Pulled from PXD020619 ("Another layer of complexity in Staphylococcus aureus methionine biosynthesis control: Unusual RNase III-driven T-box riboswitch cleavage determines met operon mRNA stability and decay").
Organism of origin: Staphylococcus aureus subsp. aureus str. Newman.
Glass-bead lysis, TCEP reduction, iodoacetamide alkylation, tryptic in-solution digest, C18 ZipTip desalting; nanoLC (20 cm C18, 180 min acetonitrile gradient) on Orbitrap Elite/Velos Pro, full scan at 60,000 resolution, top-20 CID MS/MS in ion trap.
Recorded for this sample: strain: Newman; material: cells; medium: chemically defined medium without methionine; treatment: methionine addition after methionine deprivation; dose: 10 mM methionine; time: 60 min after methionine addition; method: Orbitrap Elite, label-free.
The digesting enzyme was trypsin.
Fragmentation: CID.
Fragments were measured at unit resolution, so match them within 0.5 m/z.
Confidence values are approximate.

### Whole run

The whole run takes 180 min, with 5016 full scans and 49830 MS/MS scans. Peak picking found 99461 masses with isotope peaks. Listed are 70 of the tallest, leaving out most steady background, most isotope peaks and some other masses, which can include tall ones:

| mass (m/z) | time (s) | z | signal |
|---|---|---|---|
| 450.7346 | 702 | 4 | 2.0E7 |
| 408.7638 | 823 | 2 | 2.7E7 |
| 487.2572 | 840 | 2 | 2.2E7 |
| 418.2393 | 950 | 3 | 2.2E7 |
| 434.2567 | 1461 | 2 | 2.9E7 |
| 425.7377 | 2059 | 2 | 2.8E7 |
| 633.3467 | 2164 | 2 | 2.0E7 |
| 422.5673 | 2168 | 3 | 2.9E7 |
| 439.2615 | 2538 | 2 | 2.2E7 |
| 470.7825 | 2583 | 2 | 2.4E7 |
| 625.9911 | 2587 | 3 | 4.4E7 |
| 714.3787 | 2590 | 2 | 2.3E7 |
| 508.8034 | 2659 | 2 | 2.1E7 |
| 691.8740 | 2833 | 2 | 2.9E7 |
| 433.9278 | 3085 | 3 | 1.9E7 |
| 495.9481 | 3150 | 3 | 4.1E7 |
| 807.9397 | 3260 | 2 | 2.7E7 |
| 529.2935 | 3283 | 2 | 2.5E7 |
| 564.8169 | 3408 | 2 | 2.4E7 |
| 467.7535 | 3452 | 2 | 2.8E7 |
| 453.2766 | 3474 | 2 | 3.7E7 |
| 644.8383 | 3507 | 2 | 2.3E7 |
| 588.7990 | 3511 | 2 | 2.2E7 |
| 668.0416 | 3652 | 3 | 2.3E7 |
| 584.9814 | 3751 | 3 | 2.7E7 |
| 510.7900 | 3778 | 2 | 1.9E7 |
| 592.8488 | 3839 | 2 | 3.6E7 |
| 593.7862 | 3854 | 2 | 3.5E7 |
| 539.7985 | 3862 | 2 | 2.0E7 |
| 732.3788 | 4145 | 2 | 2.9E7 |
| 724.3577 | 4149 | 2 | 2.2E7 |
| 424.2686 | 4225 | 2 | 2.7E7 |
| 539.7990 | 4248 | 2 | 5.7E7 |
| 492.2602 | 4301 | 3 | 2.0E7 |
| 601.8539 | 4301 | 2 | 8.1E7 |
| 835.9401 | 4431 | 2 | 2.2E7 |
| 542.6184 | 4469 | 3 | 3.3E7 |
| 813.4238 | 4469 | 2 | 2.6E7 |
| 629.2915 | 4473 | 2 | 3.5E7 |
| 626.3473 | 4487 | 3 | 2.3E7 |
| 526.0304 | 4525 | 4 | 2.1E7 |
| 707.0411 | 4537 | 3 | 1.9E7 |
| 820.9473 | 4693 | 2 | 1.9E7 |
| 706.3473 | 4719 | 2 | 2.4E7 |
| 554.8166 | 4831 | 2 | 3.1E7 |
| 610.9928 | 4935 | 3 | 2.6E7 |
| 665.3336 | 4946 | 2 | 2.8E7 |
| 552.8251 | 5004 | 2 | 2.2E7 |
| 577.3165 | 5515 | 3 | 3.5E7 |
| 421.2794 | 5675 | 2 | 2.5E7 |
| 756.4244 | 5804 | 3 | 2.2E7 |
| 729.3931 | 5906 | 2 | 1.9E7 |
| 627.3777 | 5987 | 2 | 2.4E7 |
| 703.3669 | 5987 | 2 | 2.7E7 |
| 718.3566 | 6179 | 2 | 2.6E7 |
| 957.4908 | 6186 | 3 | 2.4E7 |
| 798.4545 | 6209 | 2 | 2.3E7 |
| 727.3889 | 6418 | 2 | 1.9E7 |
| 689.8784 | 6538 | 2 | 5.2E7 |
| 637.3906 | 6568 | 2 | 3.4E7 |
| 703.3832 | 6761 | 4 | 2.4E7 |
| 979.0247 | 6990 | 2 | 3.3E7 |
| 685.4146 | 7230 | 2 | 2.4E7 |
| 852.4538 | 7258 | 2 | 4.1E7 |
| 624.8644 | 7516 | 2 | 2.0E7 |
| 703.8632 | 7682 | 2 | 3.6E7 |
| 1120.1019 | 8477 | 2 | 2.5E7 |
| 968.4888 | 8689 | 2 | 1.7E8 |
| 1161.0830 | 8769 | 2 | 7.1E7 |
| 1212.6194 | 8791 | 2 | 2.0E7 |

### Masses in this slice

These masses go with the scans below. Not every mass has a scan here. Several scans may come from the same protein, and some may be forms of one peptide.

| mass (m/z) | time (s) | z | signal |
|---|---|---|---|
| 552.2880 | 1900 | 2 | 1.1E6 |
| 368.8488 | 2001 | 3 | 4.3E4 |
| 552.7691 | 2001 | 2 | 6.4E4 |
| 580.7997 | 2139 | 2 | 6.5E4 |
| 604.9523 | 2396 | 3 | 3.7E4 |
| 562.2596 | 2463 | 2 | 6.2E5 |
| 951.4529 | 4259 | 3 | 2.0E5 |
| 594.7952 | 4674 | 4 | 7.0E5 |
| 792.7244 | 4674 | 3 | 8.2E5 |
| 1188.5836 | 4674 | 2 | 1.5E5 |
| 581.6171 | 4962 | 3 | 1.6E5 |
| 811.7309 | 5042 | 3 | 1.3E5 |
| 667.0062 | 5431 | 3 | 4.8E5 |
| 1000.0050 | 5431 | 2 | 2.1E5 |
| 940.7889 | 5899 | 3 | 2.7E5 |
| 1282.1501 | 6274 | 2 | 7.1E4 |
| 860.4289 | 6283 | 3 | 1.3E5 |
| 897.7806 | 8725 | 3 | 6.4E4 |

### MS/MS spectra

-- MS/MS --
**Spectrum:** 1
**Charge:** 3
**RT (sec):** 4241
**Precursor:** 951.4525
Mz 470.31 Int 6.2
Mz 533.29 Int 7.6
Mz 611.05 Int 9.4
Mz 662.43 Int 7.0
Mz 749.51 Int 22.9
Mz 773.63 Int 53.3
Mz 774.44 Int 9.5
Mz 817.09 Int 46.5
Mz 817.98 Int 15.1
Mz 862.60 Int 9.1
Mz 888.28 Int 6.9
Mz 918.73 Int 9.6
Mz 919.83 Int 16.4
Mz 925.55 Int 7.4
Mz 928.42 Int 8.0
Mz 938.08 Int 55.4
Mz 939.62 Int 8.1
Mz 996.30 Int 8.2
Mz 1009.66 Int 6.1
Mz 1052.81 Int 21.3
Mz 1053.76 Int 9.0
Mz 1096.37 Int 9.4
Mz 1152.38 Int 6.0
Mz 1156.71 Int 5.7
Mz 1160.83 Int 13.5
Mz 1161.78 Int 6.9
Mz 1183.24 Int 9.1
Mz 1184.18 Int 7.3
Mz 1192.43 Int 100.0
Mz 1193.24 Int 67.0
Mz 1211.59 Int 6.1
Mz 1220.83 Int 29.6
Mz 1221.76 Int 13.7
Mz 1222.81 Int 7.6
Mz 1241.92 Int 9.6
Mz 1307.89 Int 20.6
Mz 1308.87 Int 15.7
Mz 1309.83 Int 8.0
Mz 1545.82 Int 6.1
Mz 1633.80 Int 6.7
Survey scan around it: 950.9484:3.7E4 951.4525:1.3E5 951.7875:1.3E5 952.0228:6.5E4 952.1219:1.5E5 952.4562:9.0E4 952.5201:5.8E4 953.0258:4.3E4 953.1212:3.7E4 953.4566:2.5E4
Rank 1: LEQVPTREPGISPYEM[+15.9949]M[+15.9949]LSETQER [probable, 90%]
Explained peaks: b4 at 470.31; y4 at 533.29; b11++ at 611.05; y5 at 662.43; y6 at 749.51; y12++ at 773.63; y13++ at 817.09; y7 at 862.60; a8 at 925.55; b17++ at 996.30; y8 at 1009.66; b18++ at 1052.81; b19++ at 1096.37; y9 at 1156.71; b20++ at 1160.83; y20-H2O++ at 1183.24; y20++ at 1192.43; b11 at 1220.83; b11 M+1 at 1221.76; y21++ at 1241.92; b12 at 1307.89; b12 M+1 at 1308.87; y12 at 1545.82

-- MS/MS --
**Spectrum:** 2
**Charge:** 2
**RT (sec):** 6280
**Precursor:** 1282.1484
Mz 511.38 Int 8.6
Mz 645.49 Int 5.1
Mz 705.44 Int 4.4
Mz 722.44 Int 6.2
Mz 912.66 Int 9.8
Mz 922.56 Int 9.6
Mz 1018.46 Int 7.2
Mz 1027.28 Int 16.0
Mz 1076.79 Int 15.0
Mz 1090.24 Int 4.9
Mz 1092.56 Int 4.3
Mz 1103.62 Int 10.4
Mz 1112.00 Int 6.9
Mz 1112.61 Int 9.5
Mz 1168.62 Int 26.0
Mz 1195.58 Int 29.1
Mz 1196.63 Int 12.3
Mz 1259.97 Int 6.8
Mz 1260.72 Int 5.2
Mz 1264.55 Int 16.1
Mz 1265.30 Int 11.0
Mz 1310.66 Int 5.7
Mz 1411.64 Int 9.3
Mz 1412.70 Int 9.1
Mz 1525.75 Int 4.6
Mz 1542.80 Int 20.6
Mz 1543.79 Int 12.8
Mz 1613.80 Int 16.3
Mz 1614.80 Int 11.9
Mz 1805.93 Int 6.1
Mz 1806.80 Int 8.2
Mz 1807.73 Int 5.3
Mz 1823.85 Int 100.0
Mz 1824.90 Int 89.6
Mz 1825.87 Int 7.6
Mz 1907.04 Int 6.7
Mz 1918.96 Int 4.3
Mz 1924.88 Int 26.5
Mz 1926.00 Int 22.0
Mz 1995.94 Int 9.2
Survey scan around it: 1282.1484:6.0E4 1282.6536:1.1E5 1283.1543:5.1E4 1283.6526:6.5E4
Rank 1: NLIAVGATPLAMTDC[+57.0215]LNYGSPEKK [confident, 99%]
Explained peaks: b5 at 511.38; y6 at 645.49; b8-H2O at 722.44; y16++ at 912.66; y8 or a10 at 922.56; y19++ at 1027.28; y20++ at 1076.79; y21++ at 1112.00; y22++ at 1168.62; y10 at 1195.58; y10 M+1 at 1196.63; y11 at 1310.66; y12 at 1411.64; y12 M+1 at 1412.70; y13-NH3 at 1525.75; y13 at 1542.80; y13 M+1 at 1543.79; y14 at 1613.80; y14 M+1 at 1614.80; y16-H2O at 1805.93; y16-NH3 at 1806.80; y16-NH3 M+1 at 1807.73; y16 at 1823.85; y16 M+1 at 1824.90; y17-H2O at 1907.04; b18 at 1918.96; y17 at 1924.88; y17 M+1 at 1926.00; y18 at 1995.94

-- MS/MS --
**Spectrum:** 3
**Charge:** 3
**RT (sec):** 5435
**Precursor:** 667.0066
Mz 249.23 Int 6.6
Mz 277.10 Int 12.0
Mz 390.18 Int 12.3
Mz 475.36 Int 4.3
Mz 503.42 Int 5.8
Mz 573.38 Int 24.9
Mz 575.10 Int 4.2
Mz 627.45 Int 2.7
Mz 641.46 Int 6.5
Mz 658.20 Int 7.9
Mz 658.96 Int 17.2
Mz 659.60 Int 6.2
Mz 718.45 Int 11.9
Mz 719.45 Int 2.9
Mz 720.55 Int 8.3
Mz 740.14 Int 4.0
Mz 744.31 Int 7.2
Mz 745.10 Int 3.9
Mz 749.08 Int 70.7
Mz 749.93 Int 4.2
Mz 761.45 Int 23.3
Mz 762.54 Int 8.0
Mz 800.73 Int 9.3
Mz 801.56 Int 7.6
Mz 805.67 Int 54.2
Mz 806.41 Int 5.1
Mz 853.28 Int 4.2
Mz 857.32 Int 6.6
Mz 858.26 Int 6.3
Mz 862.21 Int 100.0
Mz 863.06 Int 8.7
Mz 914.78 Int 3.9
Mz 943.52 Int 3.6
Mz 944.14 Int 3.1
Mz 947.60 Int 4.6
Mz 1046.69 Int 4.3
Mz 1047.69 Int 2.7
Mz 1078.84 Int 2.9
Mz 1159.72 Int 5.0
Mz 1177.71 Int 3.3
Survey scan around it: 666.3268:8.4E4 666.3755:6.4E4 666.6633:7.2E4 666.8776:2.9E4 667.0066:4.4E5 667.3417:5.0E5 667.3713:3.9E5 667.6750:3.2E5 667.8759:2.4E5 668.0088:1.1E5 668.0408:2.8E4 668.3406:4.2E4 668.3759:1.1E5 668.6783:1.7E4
Rank 1: LYLIGDTKDDFGGSQLEK [probable, 90%]
Explained peaks: a2 at 249.23; b2 at 277.10; b3 at 390.18; b4 at 503.42; y16+++ at 575.10; b11++ at 641.46; y7 at 718.45; y7 M+1 at 719.45; y13++ at 720.55; y14++ at 749.08; y15++ at 805.67; y16++ at 862.21; y17++ at 943.52

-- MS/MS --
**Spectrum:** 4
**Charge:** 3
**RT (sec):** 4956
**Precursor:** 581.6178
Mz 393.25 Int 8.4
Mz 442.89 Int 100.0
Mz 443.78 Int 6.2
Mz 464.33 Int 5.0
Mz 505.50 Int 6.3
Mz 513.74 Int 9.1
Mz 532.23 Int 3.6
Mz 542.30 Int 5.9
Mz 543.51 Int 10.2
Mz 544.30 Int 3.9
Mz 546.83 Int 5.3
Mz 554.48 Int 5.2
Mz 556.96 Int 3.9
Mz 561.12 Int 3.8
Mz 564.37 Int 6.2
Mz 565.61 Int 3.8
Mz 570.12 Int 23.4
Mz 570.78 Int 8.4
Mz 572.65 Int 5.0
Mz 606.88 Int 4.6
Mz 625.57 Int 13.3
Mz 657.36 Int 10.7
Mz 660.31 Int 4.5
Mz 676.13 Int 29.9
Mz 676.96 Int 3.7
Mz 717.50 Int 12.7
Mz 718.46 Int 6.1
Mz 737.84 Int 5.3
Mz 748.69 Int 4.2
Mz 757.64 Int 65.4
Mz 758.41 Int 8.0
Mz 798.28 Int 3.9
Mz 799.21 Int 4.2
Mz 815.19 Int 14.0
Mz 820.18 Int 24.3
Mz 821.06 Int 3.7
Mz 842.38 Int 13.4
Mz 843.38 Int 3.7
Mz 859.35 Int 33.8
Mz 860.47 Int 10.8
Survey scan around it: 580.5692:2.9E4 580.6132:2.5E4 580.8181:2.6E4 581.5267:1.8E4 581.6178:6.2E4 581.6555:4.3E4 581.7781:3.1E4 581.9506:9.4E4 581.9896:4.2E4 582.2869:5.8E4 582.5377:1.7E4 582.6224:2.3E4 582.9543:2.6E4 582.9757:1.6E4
Rank 1: NDYTHIDVKDTFFK [confident, 99%]
Explained peaks: b3 at 393.25; y7++ at 442.89; y4 at 542.30; y9++ at 556.96; y10++ at 625.57; y5 at 657.36; y11++ at 676.13; y12++ at 757.64; y13++ at 815.19; b7 at 859.35; b7 M+1 at 860.47

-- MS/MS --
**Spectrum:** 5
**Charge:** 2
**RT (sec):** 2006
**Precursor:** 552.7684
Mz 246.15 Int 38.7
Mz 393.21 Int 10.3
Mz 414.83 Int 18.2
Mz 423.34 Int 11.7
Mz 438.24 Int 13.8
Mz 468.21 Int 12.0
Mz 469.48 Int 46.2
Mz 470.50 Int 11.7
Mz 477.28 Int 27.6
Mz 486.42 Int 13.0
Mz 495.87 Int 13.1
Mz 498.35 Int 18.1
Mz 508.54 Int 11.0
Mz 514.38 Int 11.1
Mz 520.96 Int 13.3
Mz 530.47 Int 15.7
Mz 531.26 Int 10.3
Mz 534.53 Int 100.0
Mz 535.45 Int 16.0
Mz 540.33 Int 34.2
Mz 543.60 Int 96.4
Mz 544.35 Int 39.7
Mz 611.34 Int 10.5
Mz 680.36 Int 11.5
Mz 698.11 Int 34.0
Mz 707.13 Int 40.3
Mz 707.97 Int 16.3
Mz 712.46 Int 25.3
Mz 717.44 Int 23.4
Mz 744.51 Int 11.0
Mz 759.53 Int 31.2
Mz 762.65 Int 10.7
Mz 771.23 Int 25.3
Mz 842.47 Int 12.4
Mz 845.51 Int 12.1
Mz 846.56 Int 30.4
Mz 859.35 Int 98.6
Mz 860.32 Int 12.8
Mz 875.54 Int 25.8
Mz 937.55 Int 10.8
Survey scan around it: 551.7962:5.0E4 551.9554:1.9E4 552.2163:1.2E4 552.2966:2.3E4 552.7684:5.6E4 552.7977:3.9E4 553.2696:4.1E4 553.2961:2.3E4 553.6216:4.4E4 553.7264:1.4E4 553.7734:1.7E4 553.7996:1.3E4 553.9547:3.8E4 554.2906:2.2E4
Compared with scan 4, this peptide measures about 638.31 Da lighter. The peaks in common include that scan's b3 and b7. Moved by the same mass, divided by the ion's charge: scan 4's y12++ to 438.24 (y7++ here), y13++ to 495.87 (y8++ here).
Rank 1: NDYTHIDVK [confident, 99%]
Explained peaks: y2 at 246.15; b3 at 393.21; y7++ at 438.24; b4-NH3 at 477.28; y8++ at 495.87; prec-H2O++ at 543.60; y5 at 611.34; y6 at 712.46; b6 at 744.51; b7-NH3 at 842.47; b7 at 859.35; b7 M+1 at 860.32; y7 at 875.54

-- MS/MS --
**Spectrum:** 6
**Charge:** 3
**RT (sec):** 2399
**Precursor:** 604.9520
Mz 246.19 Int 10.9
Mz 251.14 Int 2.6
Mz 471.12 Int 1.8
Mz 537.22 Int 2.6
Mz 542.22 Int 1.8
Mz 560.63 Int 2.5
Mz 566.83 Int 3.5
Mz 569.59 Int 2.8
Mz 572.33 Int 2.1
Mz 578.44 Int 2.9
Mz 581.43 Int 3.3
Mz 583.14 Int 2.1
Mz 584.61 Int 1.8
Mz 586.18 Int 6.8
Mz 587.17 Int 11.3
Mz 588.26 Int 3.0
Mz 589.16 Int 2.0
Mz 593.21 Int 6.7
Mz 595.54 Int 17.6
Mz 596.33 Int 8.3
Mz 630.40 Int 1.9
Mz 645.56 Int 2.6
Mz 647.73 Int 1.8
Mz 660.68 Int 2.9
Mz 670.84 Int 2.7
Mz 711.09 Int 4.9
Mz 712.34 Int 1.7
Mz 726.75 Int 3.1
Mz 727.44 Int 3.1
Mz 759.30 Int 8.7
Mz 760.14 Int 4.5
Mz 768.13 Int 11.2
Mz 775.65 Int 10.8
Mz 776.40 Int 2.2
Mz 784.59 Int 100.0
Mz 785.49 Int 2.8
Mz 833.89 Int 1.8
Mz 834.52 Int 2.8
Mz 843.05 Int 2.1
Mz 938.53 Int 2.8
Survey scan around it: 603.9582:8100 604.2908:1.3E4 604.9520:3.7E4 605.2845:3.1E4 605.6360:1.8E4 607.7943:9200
Rank 1: DYNTSKNDYTHIDVK [confident, 99%]
Explained peaks: y2 at 246.19; a2 at 251.14; b5 at 581.43; y11++ at 660.68; y12++ at 711.09; y13-H2O++ or y13-NH3++ at 759.30; y13++ at 768.13; b13-H2O++ at 775.65; b13++ at 784.59; b8 at 938.53

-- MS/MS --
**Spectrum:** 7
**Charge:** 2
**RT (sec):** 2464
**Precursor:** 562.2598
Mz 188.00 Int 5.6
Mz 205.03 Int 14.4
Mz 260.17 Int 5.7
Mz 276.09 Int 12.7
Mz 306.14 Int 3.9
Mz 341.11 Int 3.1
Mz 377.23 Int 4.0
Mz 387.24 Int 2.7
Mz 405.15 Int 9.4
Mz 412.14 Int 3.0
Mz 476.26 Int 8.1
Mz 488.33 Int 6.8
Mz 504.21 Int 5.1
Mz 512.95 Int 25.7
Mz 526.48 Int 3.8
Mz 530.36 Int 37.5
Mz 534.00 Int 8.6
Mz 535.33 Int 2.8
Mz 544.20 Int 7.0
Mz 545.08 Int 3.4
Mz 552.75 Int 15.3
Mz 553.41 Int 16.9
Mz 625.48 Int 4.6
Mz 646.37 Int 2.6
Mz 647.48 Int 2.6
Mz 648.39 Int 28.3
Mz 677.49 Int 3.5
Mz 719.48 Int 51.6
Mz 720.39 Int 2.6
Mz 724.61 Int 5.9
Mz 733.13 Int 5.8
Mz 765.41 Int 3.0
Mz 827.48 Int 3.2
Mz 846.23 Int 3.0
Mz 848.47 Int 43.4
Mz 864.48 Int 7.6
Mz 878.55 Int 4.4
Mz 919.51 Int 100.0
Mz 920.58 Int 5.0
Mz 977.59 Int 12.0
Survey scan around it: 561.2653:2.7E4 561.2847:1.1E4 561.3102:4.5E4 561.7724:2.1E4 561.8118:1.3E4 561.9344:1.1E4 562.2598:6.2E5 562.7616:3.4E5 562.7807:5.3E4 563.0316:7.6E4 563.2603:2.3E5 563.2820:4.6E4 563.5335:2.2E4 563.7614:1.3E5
Rank 1: GM[+15.9949]AEAC[+57.0215]DILK [confident, 99%]
Explained peaks: b2 at 205.03; y2 at 260.17; b3 at 276.09; a4 at 377.23; b4-H2O at 387.24; b4 at 405.15; b5 at 476.26; y4 at 488.33; y9++ at 534.00; prec-H2O++ at 553.41; y5 at 648.39; y6 at 719.48; y6 M+1 at 720.39; b7-H2O at 733.13; b8-H2O at 846.23; y7 at 848.47; b8 at 864.48; y8 at 919.51; y8 M+1 at 920.58; b9 at 977.59

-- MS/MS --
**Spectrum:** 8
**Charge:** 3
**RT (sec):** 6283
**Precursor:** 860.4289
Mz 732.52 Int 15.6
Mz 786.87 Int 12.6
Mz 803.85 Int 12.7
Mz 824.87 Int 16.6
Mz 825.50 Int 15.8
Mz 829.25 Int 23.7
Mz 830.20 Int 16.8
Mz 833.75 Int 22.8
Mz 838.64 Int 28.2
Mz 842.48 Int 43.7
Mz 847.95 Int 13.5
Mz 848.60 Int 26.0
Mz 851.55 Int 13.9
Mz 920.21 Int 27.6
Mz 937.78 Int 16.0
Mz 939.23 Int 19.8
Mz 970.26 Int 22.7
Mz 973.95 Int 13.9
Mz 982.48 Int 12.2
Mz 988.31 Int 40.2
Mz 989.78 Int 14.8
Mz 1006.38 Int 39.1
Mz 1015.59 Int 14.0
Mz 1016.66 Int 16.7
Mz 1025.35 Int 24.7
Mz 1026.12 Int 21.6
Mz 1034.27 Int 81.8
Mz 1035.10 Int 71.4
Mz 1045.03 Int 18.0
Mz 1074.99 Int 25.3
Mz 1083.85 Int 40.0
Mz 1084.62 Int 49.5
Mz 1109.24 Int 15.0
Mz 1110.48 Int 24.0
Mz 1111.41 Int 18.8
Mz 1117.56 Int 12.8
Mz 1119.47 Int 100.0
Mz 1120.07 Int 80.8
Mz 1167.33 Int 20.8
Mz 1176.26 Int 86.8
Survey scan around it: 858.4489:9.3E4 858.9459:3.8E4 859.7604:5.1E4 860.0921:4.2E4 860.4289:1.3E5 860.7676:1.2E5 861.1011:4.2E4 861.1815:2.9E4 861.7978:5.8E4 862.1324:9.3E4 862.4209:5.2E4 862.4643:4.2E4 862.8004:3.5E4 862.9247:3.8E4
Rank 1: NLIAVGATPLAM[+15.9949]TDC[+57.0215]LNYGSPEKK [probable, 90%]
Explained peaks: y18++ at 1006.38; y20++ at 1084.62; y21++ at 1120.07

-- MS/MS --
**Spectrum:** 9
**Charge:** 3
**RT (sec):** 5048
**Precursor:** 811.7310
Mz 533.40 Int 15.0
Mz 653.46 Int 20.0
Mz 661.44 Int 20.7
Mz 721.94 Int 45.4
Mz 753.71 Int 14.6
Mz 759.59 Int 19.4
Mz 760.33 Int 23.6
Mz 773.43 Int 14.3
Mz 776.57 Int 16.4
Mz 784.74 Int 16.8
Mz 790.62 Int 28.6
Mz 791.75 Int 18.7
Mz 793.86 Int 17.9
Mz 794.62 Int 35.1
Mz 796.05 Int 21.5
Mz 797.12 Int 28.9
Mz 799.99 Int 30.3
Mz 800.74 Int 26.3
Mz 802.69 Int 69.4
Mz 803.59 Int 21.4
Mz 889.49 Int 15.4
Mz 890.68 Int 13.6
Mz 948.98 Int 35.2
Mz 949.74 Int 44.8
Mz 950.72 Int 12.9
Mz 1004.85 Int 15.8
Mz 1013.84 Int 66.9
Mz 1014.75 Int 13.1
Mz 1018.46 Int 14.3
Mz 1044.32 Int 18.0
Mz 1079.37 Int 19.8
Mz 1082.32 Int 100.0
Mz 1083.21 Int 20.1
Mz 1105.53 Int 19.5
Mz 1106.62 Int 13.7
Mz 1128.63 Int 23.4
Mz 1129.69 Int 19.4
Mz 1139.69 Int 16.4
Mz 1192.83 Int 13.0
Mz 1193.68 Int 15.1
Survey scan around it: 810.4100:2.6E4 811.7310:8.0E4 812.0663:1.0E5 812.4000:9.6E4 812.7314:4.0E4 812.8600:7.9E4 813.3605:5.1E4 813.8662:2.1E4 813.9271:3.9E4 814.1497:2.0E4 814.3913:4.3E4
Rank 1: [+57.0215]-VNHEFESLDLSSEVEKGESIK [possible, 40%] or VNH[+57.0215]EFESLDLSSEVEKGESIK [unlikely, 20%] or something else [possible, 40%]
Positional isomers that this scan does not fully resolve.
Explained peaks (first sequence): y5 at 533.40; y6 at 661.44; y19+++ at 721.94; y7 at 790.62; y7 M+1 at 791.75; y8 at 889.49; y17++ at 948.98; y18++ at 1013.84; y9 at 1018.46; b18++ at 1044.32; y19++ at 1082.32; y10 at 1105.53; y10 M+1 at 1106.62; b9 at 1128.63; b9 M+1 at 1129.69; y11 at 1192.83

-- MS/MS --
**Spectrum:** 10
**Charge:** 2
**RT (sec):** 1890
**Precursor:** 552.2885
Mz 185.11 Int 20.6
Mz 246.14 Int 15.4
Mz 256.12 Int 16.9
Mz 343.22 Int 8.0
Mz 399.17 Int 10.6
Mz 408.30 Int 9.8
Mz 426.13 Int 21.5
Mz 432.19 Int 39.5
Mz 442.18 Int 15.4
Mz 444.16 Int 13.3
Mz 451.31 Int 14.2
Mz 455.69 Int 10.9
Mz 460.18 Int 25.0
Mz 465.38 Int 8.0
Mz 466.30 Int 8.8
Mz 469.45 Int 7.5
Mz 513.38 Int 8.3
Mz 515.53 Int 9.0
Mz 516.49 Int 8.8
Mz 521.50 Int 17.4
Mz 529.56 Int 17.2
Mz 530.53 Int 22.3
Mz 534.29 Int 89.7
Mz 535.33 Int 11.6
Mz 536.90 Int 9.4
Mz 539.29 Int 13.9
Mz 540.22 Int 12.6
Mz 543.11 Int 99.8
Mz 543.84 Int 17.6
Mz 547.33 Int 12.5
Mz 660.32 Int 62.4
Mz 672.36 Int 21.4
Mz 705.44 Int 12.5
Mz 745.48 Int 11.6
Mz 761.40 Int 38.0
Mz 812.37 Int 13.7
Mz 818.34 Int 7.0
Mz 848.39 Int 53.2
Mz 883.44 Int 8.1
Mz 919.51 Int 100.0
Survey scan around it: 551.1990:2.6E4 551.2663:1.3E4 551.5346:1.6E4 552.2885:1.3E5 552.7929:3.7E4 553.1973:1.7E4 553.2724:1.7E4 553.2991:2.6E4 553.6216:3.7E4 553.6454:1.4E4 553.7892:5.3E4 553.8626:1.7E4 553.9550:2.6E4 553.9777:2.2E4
Rank 1: AIASTIDGEAR [confident, 99%]
Explained peaks: b2 at 185.11; y2 at 246.14; b3 at 256.12; b4 at 343.22; b5-H2O at 426.13; y4 at 432.19; b5 at 444.16; y9++ at 460.18; b6-H2O at 539.29; prec-H2O++ at 543.11; y5 at 547.33; y6 at 660.32; b7 at 672.36; y7 at 761.40; y8 at 848.39; y9 at 919.51

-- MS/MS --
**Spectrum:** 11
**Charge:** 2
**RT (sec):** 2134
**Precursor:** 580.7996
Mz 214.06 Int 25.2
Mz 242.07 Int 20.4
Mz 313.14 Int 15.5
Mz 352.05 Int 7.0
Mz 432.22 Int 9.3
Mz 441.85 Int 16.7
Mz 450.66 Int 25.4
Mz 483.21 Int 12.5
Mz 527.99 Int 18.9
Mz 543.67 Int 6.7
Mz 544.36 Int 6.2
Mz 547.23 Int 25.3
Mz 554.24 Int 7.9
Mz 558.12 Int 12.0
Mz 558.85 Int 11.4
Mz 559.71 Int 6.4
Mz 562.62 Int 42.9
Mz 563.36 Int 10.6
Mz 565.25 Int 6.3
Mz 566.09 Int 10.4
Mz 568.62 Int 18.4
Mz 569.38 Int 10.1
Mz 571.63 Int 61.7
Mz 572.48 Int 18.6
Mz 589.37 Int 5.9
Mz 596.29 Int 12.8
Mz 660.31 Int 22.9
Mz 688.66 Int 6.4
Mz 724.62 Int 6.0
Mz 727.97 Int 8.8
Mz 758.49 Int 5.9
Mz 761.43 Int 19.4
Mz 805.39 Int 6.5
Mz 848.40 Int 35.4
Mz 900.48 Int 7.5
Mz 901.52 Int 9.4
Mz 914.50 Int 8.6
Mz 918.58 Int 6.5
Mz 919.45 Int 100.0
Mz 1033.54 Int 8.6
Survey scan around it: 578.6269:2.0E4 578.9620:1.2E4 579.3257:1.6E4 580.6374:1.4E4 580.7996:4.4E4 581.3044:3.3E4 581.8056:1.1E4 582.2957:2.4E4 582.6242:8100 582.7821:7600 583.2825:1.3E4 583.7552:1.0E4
Against scan 10, this peptide measures about 57.02 Da heavier. Recurring here: that scan's y4, y5, y6, y7, y8 and y9. Shifted by that mass: that scan's b2 to 242.07, b3 to 313.14.
Rank 1: [+57.0215]-AIASTIDGEAR [possible, 60%] or something else [possible, 40%]
Explained peaks: a2 at 214.06; b2 at 242.07; b3 at 313.14; y4 at 432.22; b5-H2O at 483.21; y5 at 547.23; prec-H2O++ at 571.63; b6-H2O at 596.29; y6 at 660.31; a8 at 758.49; y7 at 761.43; y8 at 848.40; y9-H2O at 901.52; y9 at 919.45

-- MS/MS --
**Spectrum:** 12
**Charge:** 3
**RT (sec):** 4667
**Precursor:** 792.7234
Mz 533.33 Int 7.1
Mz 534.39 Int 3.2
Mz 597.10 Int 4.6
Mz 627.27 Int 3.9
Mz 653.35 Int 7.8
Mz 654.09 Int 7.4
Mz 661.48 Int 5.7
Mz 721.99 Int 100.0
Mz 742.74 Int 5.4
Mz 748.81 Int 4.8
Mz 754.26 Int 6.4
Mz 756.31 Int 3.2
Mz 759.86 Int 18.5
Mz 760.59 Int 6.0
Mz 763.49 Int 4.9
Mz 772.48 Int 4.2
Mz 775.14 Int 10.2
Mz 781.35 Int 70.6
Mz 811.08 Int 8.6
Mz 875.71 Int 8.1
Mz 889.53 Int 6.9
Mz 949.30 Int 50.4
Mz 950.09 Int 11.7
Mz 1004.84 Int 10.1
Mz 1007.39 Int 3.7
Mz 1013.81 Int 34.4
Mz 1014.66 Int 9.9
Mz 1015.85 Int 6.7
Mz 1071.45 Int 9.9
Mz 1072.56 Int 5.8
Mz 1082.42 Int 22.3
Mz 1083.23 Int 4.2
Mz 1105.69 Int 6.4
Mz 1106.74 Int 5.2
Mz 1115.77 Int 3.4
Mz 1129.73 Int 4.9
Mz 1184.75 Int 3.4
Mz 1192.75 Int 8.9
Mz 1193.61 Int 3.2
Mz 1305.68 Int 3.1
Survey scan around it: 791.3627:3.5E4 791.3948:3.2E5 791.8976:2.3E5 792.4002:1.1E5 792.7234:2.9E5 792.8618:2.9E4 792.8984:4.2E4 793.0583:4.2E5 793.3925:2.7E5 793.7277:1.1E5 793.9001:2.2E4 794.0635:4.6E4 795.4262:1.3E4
Rank 1: VNHEFESLDLSSEVEKGESIK [confident, 99%]
Explained peaks: y5 at 533.33; y5 M+1 at 534.39; y11++ at 597.10; y12++ at 653.35; y6 at 661.48; y19+++ at 721.99; b6 at 756.31; y20+++ at 759.86; y7-H2O at 772.48; y15++ at 811.08; y16++ at 875.71; y8 at 889.53; y17++ at 949.30; y18-H2O++ at 1004.84; y18++ at 1013.81; b9 at 1071.45; b9 M+1 at 1072.56; y19++ at 1082.42; y10 at 1105.69; y10 M+1 at 1106.74; b20++ at 1115.77; b10 at 1184.75; y11 at 1192.75; y11 M+1 at 1193.61; y12 at 1305.68

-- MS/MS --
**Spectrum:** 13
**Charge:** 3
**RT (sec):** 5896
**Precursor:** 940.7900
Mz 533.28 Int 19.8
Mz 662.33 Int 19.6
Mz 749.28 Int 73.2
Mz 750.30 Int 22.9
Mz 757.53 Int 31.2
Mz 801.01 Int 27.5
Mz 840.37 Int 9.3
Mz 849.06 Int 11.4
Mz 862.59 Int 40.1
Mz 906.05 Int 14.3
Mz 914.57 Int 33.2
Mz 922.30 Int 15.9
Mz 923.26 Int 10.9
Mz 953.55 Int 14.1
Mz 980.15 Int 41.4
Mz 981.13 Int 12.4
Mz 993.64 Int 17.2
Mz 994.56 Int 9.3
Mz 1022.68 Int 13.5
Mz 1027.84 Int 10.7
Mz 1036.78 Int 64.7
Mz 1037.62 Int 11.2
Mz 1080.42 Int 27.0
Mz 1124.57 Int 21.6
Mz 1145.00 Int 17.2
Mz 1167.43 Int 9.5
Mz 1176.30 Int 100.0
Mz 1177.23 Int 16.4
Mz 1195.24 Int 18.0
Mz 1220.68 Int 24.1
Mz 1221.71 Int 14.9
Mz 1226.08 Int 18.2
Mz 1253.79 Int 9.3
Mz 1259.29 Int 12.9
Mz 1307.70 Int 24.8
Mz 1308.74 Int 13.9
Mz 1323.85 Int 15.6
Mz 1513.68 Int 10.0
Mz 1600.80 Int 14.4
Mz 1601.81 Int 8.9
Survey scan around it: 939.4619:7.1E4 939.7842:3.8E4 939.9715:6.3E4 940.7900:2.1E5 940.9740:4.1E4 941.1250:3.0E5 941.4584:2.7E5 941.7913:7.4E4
Against scan 1, the neutral mass is about 31.99 Da lighter. Recurring here: that scan's b11, b12, y4, y5, y6 and y7. Moved by the same mass, divided by the ion's charge: that scan's b17++ to 980.15, b18++ to 1036.78, b19++ to 1080.42, b20++ to 1145.00, y9 to 1124.57.
Rank 1: LEQVPTREPGISPYEMMLSETQER [confident, 99%]
Explained peaks: y4 at 533.28; y5 at 662.33; y6 at 749.28; y6 M+1 at 750.30; y12++ at 757.53; y13++ at 801.01; b15++ at 849.06; y7 at 862.59; b16++ at 914.57; b8 at 953.55; b17++ at 980.15; b18++ at 1036.78; b19++ at 1080.42; y9 at 1124.57; b20++ at 1145.00; y20++ at 1176.30; b21++ at 1195.24; b11 at 1220.68; b11 M+1 at 1221.71; y21++ at 1226.08; b22++ at 1259.29; b12 at 1307.70; b12 M+1 at 1308.74; b23++ at 1323.85; y12 at 1513.68; y13 at 1600.80; y13 M+1 at 1601.81

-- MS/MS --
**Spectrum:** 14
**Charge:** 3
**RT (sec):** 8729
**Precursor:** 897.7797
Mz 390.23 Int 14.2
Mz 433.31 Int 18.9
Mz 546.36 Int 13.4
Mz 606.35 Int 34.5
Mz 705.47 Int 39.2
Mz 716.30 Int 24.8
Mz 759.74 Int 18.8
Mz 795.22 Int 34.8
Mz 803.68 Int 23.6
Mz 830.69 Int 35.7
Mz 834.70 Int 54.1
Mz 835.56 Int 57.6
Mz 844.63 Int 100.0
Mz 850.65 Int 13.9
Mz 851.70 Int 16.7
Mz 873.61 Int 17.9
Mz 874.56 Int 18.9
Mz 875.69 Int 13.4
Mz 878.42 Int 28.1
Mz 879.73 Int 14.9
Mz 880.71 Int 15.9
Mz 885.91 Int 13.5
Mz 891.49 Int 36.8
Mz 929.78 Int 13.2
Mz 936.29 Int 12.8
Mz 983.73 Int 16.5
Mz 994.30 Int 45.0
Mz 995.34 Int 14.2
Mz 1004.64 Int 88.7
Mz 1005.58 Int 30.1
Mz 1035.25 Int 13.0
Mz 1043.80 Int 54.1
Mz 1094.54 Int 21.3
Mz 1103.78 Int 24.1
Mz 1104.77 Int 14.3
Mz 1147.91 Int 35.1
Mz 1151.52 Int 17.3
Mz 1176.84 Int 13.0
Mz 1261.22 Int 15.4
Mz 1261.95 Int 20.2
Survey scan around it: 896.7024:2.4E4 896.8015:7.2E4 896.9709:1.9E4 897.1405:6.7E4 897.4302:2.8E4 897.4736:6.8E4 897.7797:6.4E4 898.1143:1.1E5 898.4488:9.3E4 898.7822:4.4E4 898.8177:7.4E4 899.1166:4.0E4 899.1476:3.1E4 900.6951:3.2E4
Rank 1: [+57.0215]-FLDLFDKHELDSAVIGEVTDTNR [likely, 70%] or something else [unlikely, 30%]
Explained peaks: y3 at 390.23; b3 at 433.31; b4 at 546.36; y5 at 606.35; y6 at 705.47; b11++ or y19+++ at 716.30; b12++ at 759.74; b13++ at 795.22; y7 at 834.70; b14-H2O++ at 835.56; b14++ at 844.63; y8-H2O at 873.61; y8-NH3 at 874.56; y8-NH3 M+1 at 875.69; y16++ at 878.42; y8 at 891.49; b16++ at 929.78; b17++ at 994.30; y9 at 1004.64; y9 M+1 at 1005.58; b18++ at 1043.80; b19++ at 1094.54; y10 at 1103.78; y10 M+1 at 1104.77; b20++ at 1151.52

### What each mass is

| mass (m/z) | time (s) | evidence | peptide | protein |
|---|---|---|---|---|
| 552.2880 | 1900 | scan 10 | AIASTIDGEAR | purL |
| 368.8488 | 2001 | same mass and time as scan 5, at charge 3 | NDYTHIDVK | purL |
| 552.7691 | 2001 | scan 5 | NDYTHIDVK | purL |
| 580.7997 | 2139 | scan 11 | [+57.0215]-AIASTIDGEAR (uncertain) | purL, if the peptide is right |
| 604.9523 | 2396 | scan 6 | DYNTSKNDYTHIDVK | purL |
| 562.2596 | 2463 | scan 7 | GM[+15.9949]AEAC[+57.0215]DILK | purL |
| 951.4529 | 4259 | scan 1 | LEQVPTREPGISPYEM[+15.9949]M[+15.9949]LSETQER | purL |
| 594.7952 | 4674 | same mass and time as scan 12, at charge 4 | VNHEFESLDLSSEVEKGESIK | purL |
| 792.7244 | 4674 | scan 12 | VNHEFESLDLSSEVEKGESIK | purL |
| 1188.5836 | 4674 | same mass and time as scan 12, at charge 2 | VNHEFESLDLSSEVEKGESIK | purL |
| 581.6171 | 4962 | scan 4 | NDYTHIDVKDTFFK | purL |
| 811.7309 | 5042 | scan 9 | [+57.0215]-VNHEFESLDLSSEVEKGESIK (only a guess) | purL, if the peptide is right |
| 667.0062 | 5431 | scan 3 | LYLIGDTKDDFGGSQLEK | purL |
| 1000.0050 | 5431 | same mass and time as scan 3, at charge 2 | LYLIGDTKDDFGGSQLEK | purL |
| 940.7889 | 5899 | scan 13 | LEQVPTREPGISPYEMMLSETQER | purL |
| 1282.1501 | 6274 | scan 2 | NLIAVGATPLAMTDC[+57.0215]LNYGSPEKK | purL |
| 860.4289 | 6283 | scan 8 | NLIAVGATPLAM[+15.9949]TDC[+57.0215]LNYGSPEKK | purL |
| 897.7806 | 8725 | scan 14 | [+57.0215]-FLDLFDKHELDSAVIGEVTDTNR (uncertain) | purL, if the peptide is right |

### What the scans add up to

- Scans 1, 2, 3, 4, 5, 6, 7, 8, 10, 12 and 13: 9 peptides of Phosphoribosylformylglycinamidine synthase subunit PurL (purL, A6QFS7). These scans cover residues 298-321, 389-408, 452-462, 482-505, 517-526, 574-591 and 597-617 of its 729 residues. Scans 9, 11 and 14 may belong here too.